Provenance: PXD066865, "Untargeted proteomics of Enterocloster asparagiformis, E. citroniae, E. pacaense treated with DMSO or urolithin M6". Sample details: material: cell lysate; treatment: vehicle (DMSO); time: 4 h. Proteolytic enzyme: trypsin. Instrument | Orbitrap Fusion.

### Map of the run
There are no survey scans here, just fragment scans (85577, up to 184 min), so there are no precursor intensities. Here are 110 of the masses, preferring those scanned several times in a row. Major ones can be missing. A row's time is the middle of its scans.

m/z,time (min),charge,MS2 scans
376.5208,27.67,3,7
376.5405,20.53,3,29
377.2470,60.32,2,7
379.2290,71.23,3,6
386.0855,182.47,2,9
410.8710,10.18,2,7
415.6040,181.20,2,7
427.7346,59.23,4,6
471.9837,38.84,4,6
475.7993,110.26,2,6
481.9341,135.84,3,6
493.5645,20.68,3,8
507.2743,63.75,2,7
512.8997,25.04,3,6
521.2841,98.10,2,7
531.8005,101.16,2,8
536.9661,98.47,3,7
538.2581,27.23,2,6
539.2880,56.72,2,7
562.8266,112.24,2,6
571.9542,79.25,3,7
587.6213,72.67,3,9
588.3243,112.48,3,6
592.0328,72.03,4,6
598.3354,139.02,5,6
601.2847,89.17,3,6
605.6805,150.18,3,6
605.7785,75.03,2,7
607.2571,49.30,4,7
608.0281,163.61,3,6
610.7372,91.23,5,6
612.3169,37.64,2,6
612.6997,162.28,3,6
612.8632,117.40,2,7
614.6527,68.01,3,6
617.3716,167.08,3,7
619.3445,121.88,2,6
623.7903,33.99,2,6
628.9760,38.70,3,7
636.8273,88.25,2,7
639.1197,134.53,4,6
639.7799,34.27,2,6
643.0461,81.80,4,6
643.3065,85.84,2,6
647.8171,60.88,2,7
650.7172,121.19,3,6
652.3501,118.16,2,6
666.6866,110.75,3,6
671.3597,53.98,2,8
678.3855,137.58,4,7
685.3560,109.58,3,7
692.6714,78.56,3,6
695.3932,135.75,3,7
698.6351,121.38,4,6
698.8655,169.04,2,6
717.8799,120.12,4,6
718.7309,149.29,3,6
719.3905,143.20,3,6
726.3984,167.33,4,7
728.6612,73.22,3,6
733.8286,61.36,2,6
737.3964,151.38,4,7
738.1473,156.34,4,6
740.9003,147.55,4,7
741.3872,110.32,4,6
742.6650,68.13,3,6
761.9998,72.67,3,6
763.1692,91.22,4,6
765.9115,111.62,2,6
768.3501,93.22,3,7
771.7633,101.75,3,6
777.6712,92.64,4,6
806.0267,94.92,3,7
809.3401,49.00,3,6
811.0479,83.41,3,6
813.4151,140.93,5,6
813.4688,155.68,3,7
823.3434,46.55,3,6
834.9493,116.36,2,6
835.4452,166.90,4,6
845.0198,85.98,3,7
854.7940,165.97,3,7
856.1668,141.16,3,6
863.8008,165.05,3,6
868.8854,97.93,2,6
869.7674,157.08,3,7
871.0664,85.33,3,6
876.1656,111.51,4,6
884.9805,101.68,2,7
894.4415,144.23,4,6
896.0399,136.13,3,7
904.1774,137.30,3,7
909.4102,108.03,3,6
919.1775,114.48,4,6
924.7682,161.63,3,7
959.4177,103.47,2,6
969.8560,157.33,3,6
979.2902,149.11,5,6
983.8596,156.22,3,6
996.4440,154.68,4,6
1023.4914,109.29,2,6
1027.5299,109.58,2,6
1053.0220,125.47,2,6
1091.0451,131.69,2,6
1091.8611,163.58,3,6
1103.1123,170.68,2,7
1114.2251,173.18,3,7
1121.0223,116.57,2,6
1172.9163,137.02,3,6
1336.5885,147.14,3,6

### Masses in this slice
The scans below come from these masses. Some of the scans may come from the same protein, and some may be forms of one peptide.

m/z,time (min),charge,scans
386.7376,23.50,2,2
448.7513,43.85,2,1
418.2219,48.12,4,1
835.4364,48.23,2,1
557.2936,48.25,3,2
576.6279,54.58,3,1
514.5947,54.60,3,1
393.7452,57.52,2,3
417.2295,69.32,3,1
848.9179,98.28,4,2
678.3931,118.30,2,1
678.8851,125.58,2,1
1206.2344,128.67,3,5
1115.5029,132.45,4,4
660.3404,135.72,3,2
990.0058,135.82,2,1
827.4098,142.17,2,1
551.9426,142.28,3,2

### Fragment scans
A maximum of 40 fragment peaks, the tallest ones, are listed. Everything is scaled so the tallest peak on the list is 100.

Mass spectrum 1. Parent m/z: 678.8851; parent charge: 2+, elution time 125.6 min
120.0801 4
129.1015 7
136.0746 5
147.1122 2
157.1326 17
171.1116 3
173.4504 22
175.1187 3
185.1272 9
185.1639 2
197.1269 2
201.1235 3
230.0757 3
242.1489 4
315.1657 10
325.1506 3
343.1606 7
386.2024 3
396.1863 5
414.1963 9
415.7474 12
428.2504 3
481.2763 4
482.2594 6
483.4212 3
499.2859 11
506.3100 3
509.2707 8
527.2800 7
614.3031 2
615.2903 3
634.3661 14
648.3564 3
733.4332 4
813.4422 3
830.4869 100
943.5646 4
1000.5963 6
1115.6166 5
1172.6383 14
Best match: ALGN(+0.98)GLPVGAFLAR
Confidence: 99%
Protein: Acetylornithine aminotransferase (argD, A0A3E2VJ41, Enterocloster citroniae)
Labelled peaks: 120.0801 = imm F, 157.1326 = a2, 171.1116 = internal-LG, 175.1187 = y1, 185.1272 = b2, 197.1269 = internal-PV, 230.0757 = internal-GN(+0.98)G, 242.1489 = b3, 343.1606 = internal-LGN(+0.98)G, 386.2024 = a5, 396.1863 = b5-H2O, 414.1963 = b5, 415.7474 = y8++, 499.2859 = a6, 506.3100 = y4, 509.2707 = b6-H2O, 527.2800 = b6, 634.3661 = y6, 733.4332 = y7, 830.4869 = y8, 943.5646 = y9, 1000.5963 = y10, 1115.6166 = y11, 1172.6383 = y12

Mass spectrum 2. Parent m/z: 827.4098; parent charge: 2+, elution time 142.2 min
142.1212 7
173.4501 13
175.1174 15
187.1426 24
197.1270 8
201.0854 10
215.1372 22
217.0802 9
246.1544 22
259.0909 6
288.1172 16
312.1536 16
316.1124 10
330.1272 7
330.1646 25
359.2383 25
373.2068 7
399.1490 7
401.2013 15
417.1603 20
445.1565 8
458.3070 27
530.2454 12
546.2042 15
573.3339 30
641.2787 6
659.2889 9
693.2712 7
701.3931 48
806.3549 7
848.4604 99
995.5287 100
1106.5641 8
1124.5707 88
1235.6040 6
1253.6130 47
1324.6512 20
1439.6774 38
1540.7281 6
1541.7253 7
Best match: ITDAEEFFQDVLAR
Confidence: 99%
Protein: Fructose PTS transporter subunit IIA (WMQ36_17030, A0ABV1DA88, Enterocloster hominis)
Labelled peaks: 175.1174 = y1, 187.1426 = a2, 197.1270 = b2-H2O, 201.0854 = internal-AE, 215.1372 = b2, 217.0802 = internal-TD, 246.1544 = y2, 259.0909 = internal-EE, 288.1172 = internal-TDA, 312.1536 = b3-H2O, 316.1124 = internal-DAE, 330.1272 = internal-AEE, 330.1646 = b3, 359.2383 = y3, 373.2068 = a4, 401.2013 = b4, 417.1603 = internal-TDAE, 445.1565 = internal-DAEE, 458.3070 = y4, 530.2454 = b5, 573.3339 = y5, 641.2787 = b6-H2O, 659.2889 = b6, 701.3931 = y6, 806.3549 = b7, 848.4604 = y7, 995.5287 = y8, 1106.5641 = y9-H2O, 1124.5707 = y9, 1235.6040 = y10-H2O, 1253.6130 = y10, 1324.6512 = y11, 1439.6774 = y12, 1540.7281 = y13, 1541.7253 = y13 isotope

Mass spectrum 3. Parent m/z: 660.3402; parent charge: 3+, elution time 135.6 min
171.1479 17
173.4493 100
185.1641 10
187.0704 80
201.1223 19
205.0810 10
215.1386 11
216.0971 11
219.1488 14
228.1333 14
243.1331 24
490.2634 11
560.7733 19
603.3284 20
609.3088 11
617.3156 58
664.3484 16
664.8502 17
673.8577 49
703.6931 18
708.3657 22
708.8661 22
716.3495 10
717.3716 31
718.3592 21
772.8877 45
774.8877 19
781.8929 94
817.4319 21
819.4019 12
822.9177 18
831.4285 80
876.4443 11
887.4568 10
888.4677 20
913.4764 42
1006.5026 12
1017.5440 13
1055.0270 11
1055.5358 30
Best match: KSDREQVYNILSEVLEG
Confidence: 99%
Protein: Fructose PTS transporter subunit IIA (WMQ36_17030, A0ABV1DA88, Enterocloster hominis)
Labelled peaks: 187.0704 = y2-H2O, 201.1223 = internal-LS, 205.0810 = y2, 215.1386 = internal-LE-CO, 228.1333 = internal-QV, 243.1331 = internal-LE, 490.2634 = internal-VYNI, 560.7733 = b9++, 617.3156 = b10++, 664.8502 = b11-H2O++, 673.8577 = b11++, 708.3657 = b12-H2O++, 708.8661 = b12-NH3++, 717.3716 = b12++, 772.8877 = b13-H2O++, 781.8929 = b13++, 822.9177 = b14-NH3++, 831.4285 = b14++, 1006.5026 = b8

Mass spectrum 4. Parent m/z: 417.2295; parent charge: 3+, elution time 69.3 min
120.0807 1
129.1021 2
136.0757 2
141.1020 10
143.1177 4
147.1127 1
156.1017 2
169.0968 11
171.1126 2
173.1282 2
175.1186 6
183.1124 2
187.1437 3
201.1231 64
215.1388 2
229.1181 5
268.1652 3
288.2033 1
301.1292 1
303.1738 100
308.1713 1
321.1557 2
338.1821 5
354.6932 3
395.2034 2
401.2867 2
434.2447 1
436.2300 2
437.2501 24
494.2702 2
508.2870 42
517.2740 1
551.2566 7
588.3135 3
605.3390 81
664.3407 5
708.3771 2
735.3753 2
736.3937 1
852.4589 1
Best match: unknown

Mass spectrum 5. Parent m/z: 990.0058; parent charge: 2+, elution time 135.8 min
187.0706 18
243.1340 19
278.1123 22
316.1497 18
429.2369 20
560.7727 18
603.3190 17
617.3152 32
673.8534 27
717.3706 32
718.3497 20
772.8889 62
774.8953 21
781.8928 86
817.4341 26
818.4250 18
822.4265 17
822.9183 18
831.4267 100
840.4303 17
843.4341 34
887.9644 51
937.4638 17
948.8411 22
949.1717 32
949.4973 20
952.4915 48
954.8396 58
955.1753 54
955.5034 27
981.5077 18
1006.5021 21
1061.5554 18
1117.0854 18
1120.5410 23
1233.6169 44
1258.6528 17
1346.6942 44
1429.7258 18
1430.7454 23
The same neutral mass as scan 3, in a different charge state and at about the same time. Recurring here: that scan's b8, b9++, b10++, b11++, b12++, b13++ and b14++.
Best match: KSDREQVYNILSEVLEG
Confidence: 99%
Protein: Fructose PTS transporter subunit IIA (WMQ36_17030, A0ABV1DA88, Enterocloster hominis)
Labelled peaks: 187.0706 = y2-H2O, 243.1340 = internal-LE, 278.1123 = internal-YN, 316.1497 = internal-SEV, 429.2369 = internal-LSEV, 560.7727 = b9++, 617.3152 = b10++, 673.8534 = b11++, 717.3706 = b12++, 772.8889 = b13-H2O++, 781.8928 = b13++, 822.4265 = b14-H2O++, 822.9183 = b14-NH3++, 831.4267 = b14++, 843.4341 = b7, 887.9644 = b15++, 952.4915 = b16++, 955.5034 = y9-H2O, 981.5077 = p-NH3++, 1006.5021 = b8, 1120.5410 = b9, 1233.6169 = b10, 1346.6942 = b11

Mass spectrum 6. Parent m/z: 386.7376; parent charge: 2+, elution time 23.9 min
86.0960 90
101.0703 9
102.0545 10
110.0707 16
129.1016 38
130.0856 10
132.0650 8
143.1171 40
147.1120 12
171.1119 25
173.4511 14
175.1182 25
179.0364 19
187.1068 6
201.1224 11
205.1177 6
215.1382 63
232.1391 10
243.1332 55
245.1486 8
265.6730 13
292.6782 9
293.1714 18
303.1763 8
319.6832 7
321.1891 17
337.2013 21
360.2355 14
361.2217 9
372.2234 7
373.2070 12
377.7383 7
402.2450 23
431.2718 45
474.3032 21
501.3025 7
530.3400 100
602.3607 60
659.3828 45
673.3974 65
Best match: IEVAGRK
Confidence: 90%
Protein: Ion transporter superfamily protein YfcC (ABID13_002829, A0A3E2VS80, Enterocloster citroniae)
Labelled peaks: 86.0960 = imm L/I, 102.0545 = imm E, 129.1016 = y1-H2O, 130.0856 = y1-NH3, 143.1171 = internal-VA-CO, 147.1120 = y1, 171.1119 = internal-VA, 215.1382 = a2, 243.1332 = b2, 265.6730 = y5++, 321.1891 = y6-H2O++, 360.2355 = y3, 431.2718 = y4, 530.3400 = y5, 659.3828 = y6

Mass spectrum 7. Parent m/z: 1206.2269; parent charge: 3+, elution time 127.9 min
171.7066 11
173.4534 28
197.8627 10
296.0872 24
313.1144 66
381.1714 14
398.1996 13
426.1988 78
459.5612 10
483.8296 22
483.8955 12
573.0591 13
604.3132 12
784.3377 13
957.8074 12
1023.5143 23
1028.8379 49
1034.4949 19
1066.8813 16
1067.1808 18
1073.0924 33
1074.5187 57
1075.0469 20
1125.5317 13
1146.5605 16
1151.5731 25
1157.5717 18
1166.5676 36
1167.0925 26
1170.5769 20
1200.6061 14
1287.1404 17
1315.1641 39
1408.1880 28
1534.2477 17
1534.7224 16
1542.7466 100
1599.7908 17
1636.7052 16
Best match: not identified

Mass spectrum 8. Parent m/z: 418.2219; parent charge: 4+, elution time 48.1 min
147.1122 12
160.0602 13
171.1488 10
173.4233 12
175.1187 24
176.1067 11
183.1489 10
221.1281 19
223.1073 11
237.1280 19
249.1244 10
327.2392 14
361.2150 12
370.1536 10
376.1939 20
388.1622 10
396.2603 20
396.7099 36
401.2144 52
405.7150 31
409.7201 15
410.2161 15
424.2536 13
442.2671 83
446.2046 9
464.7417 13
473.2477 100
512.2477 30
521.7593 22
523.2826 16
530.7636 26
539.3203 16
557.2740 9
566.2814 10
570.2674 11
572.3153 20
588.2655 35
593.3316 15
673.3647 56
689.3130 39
Best match: KVVDPASYHTVPSNR
Confidence: 99%
Protein: Ion transporter superfamily protein YfcC (ABID13_002829, A0A3E2VS80, Enterocloster citroniae)
Labelled peaks: 175.1187 = y1, 237.1280 = y4++, 327.2392 = b3, 370.1536 = internal-SYH-H2O, 376.1939 = y3, 388.1622 = internal-SYH, 396.7099 = y7-H2O++, 405.7150 = y7++, 424.2536 = b4-H2O, 442.2671 = b4, 473.2477 = y4, 521.7593 = y9-H2O++, 530.7636 = y9++, 539.3203 = b5, 557.2740 = y10-H2O++, 566.2814 = y10++, 572.3153 = y5, 593.3316 = b6-NH3, 673.3647 = y6

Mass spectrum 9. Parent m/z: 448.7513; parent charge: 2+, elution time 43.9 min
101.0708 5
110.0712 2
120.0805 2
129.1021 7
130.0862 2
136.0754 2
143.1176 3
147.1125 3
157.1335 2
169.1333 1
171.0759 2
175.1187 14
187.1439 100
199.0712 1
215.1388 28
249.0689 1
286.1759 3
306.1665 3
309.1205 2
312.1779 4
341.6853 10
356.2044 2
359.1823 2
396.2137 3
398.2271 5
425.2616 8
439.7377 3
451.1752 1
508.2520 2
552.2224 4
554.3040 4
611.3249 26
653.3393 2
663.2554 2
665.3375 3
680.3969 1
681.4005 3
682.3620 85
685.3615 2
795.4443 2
Best match: TLAGELHR
Confidence: 99%
Protein: Fructose PTS transporter subunit IIA (WMQ36_17030, A0ABV1DA88, Enterocloster hominis)
Labelled peaks: 110.0712 = imm H, 175.1187 = y1, 187.1439 = a2, 215.1388 = b2, 286.1759 = b3, 306.1665 = y5++, 312.1779 = y2, 341.6853 = y6++, 398.2271 = y7++, 425.2616 = y3, 554.3040 = y4, 611.3249 = y5, 665.3375 = y6-NH3, 682.3620 = y6, 795.4443 = y7

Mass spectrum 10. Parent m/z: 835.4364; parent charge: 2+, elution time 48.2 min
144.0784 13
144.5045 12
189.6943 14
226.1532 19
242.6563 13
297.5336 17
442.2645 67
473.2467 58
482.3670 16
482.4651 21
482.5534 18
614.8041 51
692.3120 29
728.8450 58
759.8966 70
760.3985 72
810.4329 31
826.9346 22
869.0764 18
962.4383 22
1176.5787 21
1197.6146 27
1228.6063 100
Best match: KVVDPASYHTVPSNR
Confidence: 60%
Protein: Ion transporter superfamily protein YfcC (ABID13_002829, A0A3E2VS80, Enterocloster citroniae), if the peptide is right
Labelled peaks: 442.2645 = b4, 473.2467 = y4, 614.8041 = y11++, 810.4329 = y7, 826.9346 = p-NH3++, 1197.6146 = b11, 1228.6063 = y11

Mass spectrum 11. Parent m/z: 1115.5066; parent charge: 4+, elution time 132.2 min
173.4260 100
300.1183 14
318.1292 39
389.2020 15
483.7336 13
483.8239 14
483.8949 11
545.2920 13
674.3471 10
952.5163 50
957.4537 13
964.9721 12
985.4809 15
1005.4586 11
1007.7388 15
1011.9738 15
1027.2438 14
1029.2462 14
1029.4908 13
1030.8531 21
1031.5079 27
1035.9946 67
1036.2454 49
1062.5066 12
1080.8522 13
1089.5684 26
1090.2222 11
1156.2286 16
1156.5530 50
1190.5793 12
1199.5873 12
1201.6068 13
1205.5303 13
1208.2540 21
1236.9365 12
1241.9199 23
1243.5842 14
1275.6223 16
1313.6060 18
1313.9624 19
Best match: no confident match

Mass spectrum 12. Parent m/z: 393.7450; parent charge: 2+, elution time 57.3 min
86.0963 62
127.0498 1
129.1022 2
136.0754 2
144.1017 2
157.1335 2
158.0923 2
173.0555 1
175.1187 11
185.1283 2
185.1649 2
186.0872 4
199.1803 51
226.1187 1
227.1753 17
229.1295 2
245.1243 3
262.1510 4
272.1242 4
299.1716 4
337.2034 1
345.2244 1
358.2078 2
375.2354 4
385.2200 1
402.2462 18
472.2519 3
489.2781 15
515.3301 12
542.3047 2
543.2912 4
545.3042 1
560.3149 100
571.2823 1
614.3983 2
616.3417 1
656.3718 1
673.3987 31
Best match: ILANLSR
Confidence: 95%
Protein: Fructose PTS transporter subunit IIA (WMQ36_17030, A0ABV1DA88, Enterocloster hominis)
Labelled peaks: 86.0963 = imm L/I, 157.1335 = internal-LA-CO, 158.0923 = y1-NH3, 175.1187 = y1, 185.1283 = internal-LA, 186.0872 = internal-AN, 199.1803 = a2, 227.1753 = b2, 245.1243 = y2-NH3, 262.1510 = y2, 299.1716 = internal-LAN, 337.2034 = y6++, 358.2078 = y3-NH3, 375.2354 = y3, 472.2519 = y4-NH3, 489.2781 = y4, 542.3047 = y5-H2O, 543.2912 = y5-NH3, 560.3149 = y5, 656.3718 = y6-NH3, 673.3987 = y6

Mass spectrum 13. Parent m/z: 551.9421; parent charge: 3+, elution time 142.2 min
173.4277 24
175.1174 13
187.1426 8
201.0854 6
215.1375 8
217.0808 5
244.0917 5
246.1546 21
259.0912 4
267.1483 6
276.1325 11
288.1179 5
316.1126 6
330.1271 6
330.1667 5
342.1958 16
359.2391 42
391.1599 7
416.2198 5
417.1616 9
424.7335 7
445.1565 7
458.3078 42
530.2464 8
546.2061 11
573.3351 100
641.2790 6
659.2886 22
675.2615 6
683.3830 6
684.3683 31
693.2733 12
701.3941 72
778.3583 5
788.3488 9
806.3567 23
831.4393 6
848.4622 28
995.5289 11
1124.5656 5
Same neutral mass as scan 2, in a different charge state and at about the same time. The peaks in common include scan 2's y2, y3, y4, y5, y6, y7, y8 and y9.
Best match: ITDAEEFFQDVLAR
Confidence: 99%
Protein: Fructose PTS transporter subunit IIA (WMQ36_17030, A0ABV1DA88, Enterocloster hominis)
Labelled peaks: 175.1174 = y1, 187.1426 = a2, 201.0854 = internal-AE, 215.1375 = b2, 217.0808 = internal-TD, 244.0917 = internal-QD, 246.1546 = y2, 259.0912 = internal-EE, 276.1325 = internal-FQ, 288.1179 = internal-TDA, 316.1126 = internal-DAE, 330.1271 = internal-AEE, 330.1667 = b3, 342.1958 = y6-H2O++, 359.2391 = y3, 391.1599 = internal-FQD, 416.2198 = y7-NH3++, 417.1616 = internal-TDAE, 424.7335 = y7++, 445.1565 = internal-DAEE, 458.3078 = y4, 530.2464 = b5, 573.3351 = y5, 641.2790 = b6-H2O, 659.2886 = b6, 683.3830 = y6-H2O, 684.3683 = y6-NH3, 701.3941 = y6, 778.3583 = a7, 788.3488 = b7-H2O, 806.3567 = b7, 831.4393 = y7-NH3, 848.4622 = y7, 995.5289 = y8, 1124.5656 = y9

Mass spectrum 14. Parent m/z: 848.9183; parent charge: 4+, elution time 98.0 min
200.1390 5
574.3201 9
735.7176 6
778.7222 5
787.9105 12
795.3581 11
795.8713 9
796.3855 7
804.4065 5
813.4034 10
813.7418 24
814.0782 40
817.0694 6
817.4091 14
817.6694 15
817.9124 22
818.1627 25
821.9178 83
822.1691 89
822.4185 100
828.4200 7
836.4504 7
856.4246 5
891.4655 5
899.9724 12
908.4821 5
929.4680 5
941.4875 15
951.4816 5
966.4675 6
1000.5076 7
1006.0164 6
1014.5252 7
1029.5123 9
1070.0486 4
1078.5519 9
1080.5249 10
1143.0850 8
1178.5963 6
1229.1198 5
Best match: not identified

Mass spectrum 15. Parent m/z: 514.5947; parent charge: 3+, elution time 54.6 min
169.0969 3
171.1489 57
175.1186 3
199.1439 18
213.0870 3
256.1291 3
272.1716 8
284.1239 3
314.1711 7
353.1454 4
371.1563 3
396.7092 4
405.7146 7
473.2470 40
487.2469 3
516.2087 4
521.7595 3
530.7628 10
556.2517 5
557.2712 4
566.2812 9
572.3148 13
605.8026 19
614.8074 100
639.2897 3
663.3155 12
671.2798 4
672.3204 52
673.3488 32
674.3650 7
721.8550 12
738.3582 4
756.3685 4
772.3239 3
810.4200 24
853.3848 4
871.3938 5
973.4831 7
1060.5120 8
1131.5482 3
Relative to scan 8, the neutral mass is about 128.10 Da lighter. Recurring here: scan 8's y1, y4, y5, y7++, y9++ and y10++. Moved by the same mass: scan 8's b3 to 199.1439 (b2 here), b4 to 314.1711 (b3 here).
Best match: VVDPASYHTVPSNR
Confidence: 99%
Protein: Ion transporter superfamily protein YfcC (ABID13_002829, A0A3E2VS80, Enterocloster citroniae)
Labelled peaks: 169.0969 = internal-PA, 171.1489 = a2, 175.1186 = y1, 199.1439 = b2, 213.0870 = internal-DP, 256.1291 = internal-PAS, 284.1239 = internal-DPA, 314.1711 = b3, 371.1563 = internal-DPAS, 396.7092 = y7-H2O++, 405.7146 = y7++, 473.2470 = y4, 487.2469 = y8++, 521.7595 = y9-H2O++, 530.7628 = y9++, 556.2517 = internal-PASYH, 557.2712 = y10-H2O++, 566.2812 = y10++, 572.3148 = y5, 605.8026 = y11-H2O++, 614.8074 = y11++, 663.3155 = y12-H2O++, 672.3204 = y12++, 721.8550 = y13++, 810.4200 = y7, 973.4831 = y8, 1060.5120 = y9, 1131.5482 = y10

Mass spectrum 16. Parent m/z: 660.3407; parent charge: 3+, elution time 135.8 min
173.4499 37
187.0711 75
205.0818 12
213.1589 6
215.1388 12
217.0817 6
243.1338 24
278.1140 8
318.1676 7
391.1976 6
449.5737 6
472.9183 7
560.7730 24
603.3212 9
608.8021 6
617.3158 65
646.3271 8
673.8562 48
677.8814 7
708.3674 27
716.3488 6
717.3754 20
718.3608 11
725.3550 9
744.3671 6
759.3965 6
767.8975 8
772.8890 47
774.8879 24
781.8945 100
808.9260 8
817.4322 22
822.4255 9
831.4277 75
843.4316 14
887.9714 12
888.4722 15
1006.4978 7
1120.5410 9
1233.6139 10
The same precursor as scan 3 and at about the same time. Shared peaks include scan 3's b8, b9++, b10++, b11++, b12++, b13++, b14++ and y2.
Best match: KSDREQVYNILSEVLEG
Confidence: 99%
Protein: Fructose PTS transporter subunit IIA (WMQ36_17030, A0ABV1DA88, Enterocloster hominis)
Labelled peaks: 187.0711 = y2-H2O, 205.0818 = y2, 213.1589 = internal-VL, 215.1388 = internal-LE-CO, 217.0817 = internal-SE, 243.1338 = internal-LE, 278.1140 = internal-YN, 318.1676 = y3, 391.1976 = internal-QVY, 560.7730 = b9++, 608.8021 = b10-NH3++, 617.3158 = b10++, 673.8562 = b11++, 708.3674 = b12-H2O++, 717.3754 = b12++, 744.3671 = b6, 772.8890 = b13-H2O++, 781.8945 = b13++, 822.4255 = b14-H2O++, 831.4277 = b14++, 843.4316 = b7, 887.9714 = b15++, 888.4722 = b15++ isotope, 1006.4978 = b8, 1120.5410 = b9, 1233.6139 = b10

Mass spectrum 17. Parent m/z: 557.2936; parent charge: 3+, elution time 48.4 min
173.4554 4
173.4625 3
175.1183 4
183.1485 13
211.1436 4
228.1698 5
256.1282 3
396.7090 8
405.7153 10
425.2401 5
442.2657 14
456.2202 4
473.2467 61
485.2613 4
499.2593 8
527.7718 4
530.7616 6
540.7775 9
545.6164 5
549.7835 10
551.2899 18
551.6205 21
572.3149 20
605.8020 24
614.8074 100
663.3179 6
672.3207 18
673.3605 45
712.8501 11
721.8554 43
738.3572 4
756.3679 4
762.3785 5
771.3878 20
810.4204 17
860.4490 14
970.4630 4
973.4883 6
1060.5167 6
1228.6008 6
The same neutral mass as scan 8, at another charge and at about the same time. Shared peaks include scan 8's b4, y1, y4, y5, y6, y7++ and y9++.
Best match: KVVDPASYHTVPSNR
Confidence: 99%
Protein: Ion transporter superfamily protein YfcC (ABID13_002829, A0A3E2VS80, Enterocloster citroniae)
Labelled peaks: 175.1183 = y1, 211.1436 = b2-NH3, 228.1698 = b2, 256.1282 = internal-PAS, 396.7090 = y7-H2O++, 405.7153 = y7++, 425.2401 = b4-NH3, 442.2657 = b4, 456.2202 = y4-NH3, 473.2467 = y4, 499.2593 = b9++, 530.7616 = y9++, 540.7775 = b10-H2O++, 549.7835 = b10++, 551.2899 = p-H2O+++, 551.6205 = p-NH3+++, 572.3149 = y5, 605.8020 = y11-H2O++, 614.8074 = y11++, 663.3179 = y12-H2O++, 672.3207 = y12++, 673.3605 = y6, 712.8501 = y13-H2O++, 721.8554 = y13++, 762.3785 = y14-H2O++, 771.3878 = y14++, 810.4204 = y7, 860.4490 = b8, 973.4883 = y8, 1060.5167 = y9, 1228.6008 = y11

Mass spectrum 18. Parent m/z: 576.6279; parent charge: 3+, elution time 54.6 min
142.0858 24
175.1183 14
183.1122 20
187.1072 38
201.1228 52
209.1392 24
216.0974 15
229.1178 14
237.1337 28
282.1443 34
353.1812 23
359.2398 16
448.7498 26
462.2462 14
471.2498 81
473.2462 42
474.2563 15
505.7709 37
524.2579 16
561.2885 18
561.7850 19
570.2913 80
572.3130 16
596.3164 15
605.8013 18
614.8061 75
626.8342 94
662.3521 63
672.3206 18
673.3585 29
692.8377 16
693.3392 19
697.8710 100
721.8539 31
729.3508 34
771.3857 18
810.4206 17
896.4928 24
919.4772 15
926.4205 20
Compared with scan 17, the neutral mass is about 58.00 Da heavier. The peaks in common include scan 17's y4, y5, y6, y7, y11++, y12++, y13++ and y14++.
Best match: K(+58.01)VVDPASYHTVPSNR
Confidence: 75%
Protein: Ion transporter superfamily protein YfcC (ABID13_002829, A0A3E2VS80, Enterocloster citroniae), if the peptide is right
Labelled peaks: 175.1183 = y1, 473.2462 = y4, 572.3130 = y5, 605.8013 = y11-H2O++, 614.8061 = y11++, 672.3206 = y12++, 673.3585 = y6, 721.8539 = y13++, 771.3857 = y14++, 810.4206 = y7

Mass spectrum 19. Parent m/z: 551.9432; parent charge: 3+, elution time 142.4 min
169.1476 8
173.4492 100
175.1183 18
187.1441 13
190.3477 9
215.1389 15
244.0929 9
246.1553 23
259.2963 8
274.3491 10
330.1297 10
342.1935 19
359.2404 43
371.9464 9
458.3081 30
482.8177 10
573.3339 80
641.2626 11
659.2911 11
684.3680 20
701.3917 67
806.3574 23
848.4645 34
Same neutral mass as scan 2, in a different charge state and at about the same time. Shared peaks include that scan's b7, y1, y2, y3, y4, y5, y6 and y7.
Best match: ITDAEEFFQDVLAR
Confidence: 99%
Protein: Fructose PTS transporter subunit IIA (WMQ36_17030, A0ABV1DA88, Enterocloster hominis)
Labelled peaks: 175.1183 = y1, 187.1441 = a2, 215.1389 = b2, 244.0929 = internal-QD, 246.1553 = y2, 330.1297 = internal-AEE, 342.1935 = y6-H2O++, 359.2404 = y3, 458.3081 = y4, 573.3339 = y5, 659.2911 = b6, 684.3680 = y6-NH3, 701.3917 = y6, 806.3574 = b7, 848.4645 = y7

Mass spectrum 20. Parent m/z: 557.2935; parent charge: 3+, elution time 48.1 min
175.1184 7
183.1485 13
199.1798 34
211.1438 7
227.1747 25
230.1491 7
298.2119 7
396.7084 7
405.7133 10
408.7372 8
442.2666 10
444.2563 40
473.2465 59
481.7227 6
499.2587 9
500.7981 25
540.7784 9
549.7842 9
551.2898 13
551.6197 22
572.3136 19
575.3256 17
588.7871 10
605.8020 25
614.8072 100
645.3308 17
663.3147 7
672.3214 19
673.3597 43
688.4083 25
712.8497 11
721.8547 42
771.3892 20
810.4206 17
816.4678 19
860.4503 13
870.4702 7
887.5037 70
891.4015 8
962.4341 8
Same neutral mass as scan 8, in a different charge state and at about the same time. Shared peaks include scan 8's b4, y1, y4, y5, y6 and y7++.
Best match: KVVDPASYHTVPSNR
Confidence: 99%
Protein: Ion transporter superfamily protein YfcC (ABID13_002829, A0A3E2VS80, Enterocloster citroniae)
Labelled peaks: 175.1184 = y1, 211.1438 = b2-NH3, 396.7084 = y7-H2O++, 405.7133 = y7++, 442.2666 = b4, 473.2465 = y4, 499.2587 = b9++, 540.7784 = b10-H2O++, 549.7842 = b10++, 551.2898 = p-H2O+++, 551.6197 = p-NH3+++, 572.3136 = y5, 605.8020 = y11-H2O++, 614.8072 = y11++, 663.3147 = y12-H2O++, 672.3214 = y12++, 673.3597 = y6, 712.8497 = y13-H2O++, 721.8547 = y13++, 771.3892 = y14++, 810.4206 = y7, 860.4503 = b8

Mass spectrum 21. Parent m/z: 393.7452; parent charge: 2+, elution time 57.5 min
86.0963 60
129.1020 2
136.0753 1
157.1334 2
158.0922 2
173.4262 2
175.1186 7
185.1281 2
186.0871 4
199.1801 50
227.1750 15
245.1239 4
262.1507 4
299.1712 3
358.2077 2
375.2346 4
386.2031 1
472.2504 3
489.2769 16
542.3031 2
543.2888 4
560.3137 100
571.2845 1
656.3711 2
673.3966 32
The same precursor as scan 12 and at about the same time. Recurring here: that scan's b2, y1, y2, y3, y4, y5 and y6.
Best match: ILANLSR
Confidence: 95%
Protein: Fructose PTS transporter subunit IIA (WMQ36_17030, A0ABV1DA88, Enterocloster hominis)
Labelled peaks: 86.0963 = imm L/I, 157.1334 = internal-LA-CO, 158.0922 = y1-NH3, 175.1186 = y1, 185.1281 = internal-LA, 186.0871 = internal-AN, 199.1801 = a2, 227.1750 = b2, 245.1239 = y2-NH3, 262.1507 = y2, 299.1712 = internal-LAN, 358.2077 = y3-NH3, 375.2346 = y3, 386.2031 = internal-ANLS, 472.2504 = y4-NH3, 489.2769 = y4, 542.3031 = y5-H2O, 543.2888 = y5-NH3, 560.3137 = y5, 656.3711 = y6-NH3, 673.3966 = y6

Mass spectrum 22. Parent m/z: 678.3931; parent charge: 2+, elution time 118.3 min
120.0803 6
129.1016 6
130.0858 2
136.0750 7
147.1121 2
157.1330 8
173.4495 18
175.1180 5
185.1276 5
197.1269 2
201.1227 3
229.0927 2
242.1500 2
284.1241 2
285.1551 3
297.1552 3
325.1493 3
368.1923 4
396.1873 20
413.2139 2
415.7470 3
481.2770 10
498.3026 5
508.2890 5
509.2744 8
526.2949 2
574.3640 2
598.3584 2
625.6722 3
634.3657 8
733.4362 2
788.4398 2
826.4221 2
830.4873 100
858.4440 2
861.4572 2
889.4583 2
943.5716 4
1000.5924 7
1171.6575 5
Against scan 1, this peptide measures about 0.98 Da lighter. The peaks in common include that scan's b3, y1, y6, y7, y8, y8++, y9 and y10. Moved by the same mass: that scan's b5 to 413.2139, b6 to 526.2949, y12 to 1171.6575.
Best match: ALGNGLPVGAFLAR
Confidence: 99%
Protein: Acetylornithine aminotransferase (argD, A0A3E2VJ41, Enterocloster citroniae)
Labelled peaks: 120.0803 = imm F, 157.1330 = a2, 175.1180 = y1, 185.1276 = b2, 197.1269 = internal-PV, 229.0927 = internal-GNG, 242.1500 = b3, 285.1551 = internal-LGN, 396.1873 = b5-NH3, 413.2139 = b5, 415.7470 = y8++, 498.3026 = a6, 508.2890 = b6-H2O, 509.2744 = b6-NH3, 526.2949 = b6, 634.3657 = y6, 733.4362 = y7, 830.4873 = y8, 943.5716 = y9, 1000.5924 = y10, 1171.6575 = y12

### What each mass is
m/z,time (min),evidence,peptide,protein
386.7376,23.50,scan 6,IEVAGRK,Ion transporter superfamily protein YfcC (A0A3E2VS80)
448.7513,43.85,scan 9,TLAGELHR,Fructose PTS transporter subunit IIA (A0ABV1DA88)
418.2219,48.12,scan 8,KVVDPASYHTVPSNR,Ion transporter superfamily protein YfcC (A0A3E2VS80)
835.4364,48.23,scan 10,KVVDPASYHTVPSNR (uncertain),"Ion transporter superfamily protein YfcC (A0A3E2VS80), if the peptide is right"
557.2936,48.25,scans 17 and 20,KVVDPASYHTVPSNR,Ion transporter superfamily protein YfcC (A0A3E2VS80)
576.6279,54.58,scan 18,K(+58.01)VVDPASYHTVPSNR (uncertain),"Ion transporter superfamily protein YfcC (A0A3E2VS80), if the peptide is right"
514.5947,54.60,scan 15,VVDPASYHTVPSNR,Ion transporter superfamily protein YfcC (A0A3E2VS80)
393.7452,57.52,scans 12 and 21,ILANLSR,Fructose PTS transporter subunit IIA (A0ABV1DA88)
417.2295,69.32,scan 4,unknown,-
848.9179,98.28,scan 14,unknown,-
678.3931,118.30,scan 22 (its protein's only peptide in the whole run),ALGNGLPVGAFLAR,argD (rests on one peptide)
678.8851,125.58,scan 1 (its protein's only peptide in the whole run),ALGN(+0.98)GLPVGAFLAR,argD (rests on one peptide)
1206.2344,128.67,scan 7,unknown,-
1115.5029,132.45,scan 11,unknown,-
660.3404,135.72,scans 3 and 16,KSDREQVYNILSEVLEG,Fructose PTS transporter subunit IIA (A0ABV1DA88)
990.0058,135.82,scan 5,KSDREQVYNILSEVLEG,Fructose PTS transporter subunit IIA (A0ABV1DA88)
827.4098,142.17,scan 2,ITDAEEFFQDVLAR,Fructose PTS transporter subunit IIA (A0ABV1DA88)
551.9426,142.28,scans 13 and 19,ITDAEEFFQDVLAR,Fructose PTS transporter subunit IIA (A0ABV1DA88)

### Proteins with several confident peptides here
- Scans 2, 3, 5, 9, 12, 13, 16, 19 and 21: 4 peptides of Fructose PTS transporter subunit IIA (WMQ36_17030, A0ABV1DA88, Enterocloster hominis). These scans cover residues 24-31, 35-48, 114-120 and 133-149 of its 149 residues.
- Scans 6, 8, 15, 17 and 20: 3 peptides of Ion transporter superfamily protein YfcC (ABID13_002829, A0A3E2VS80, Enterocloster citroniae). These scans cover residues 41-61 of its 465 residues. Scans 10 and 18 may belong here too.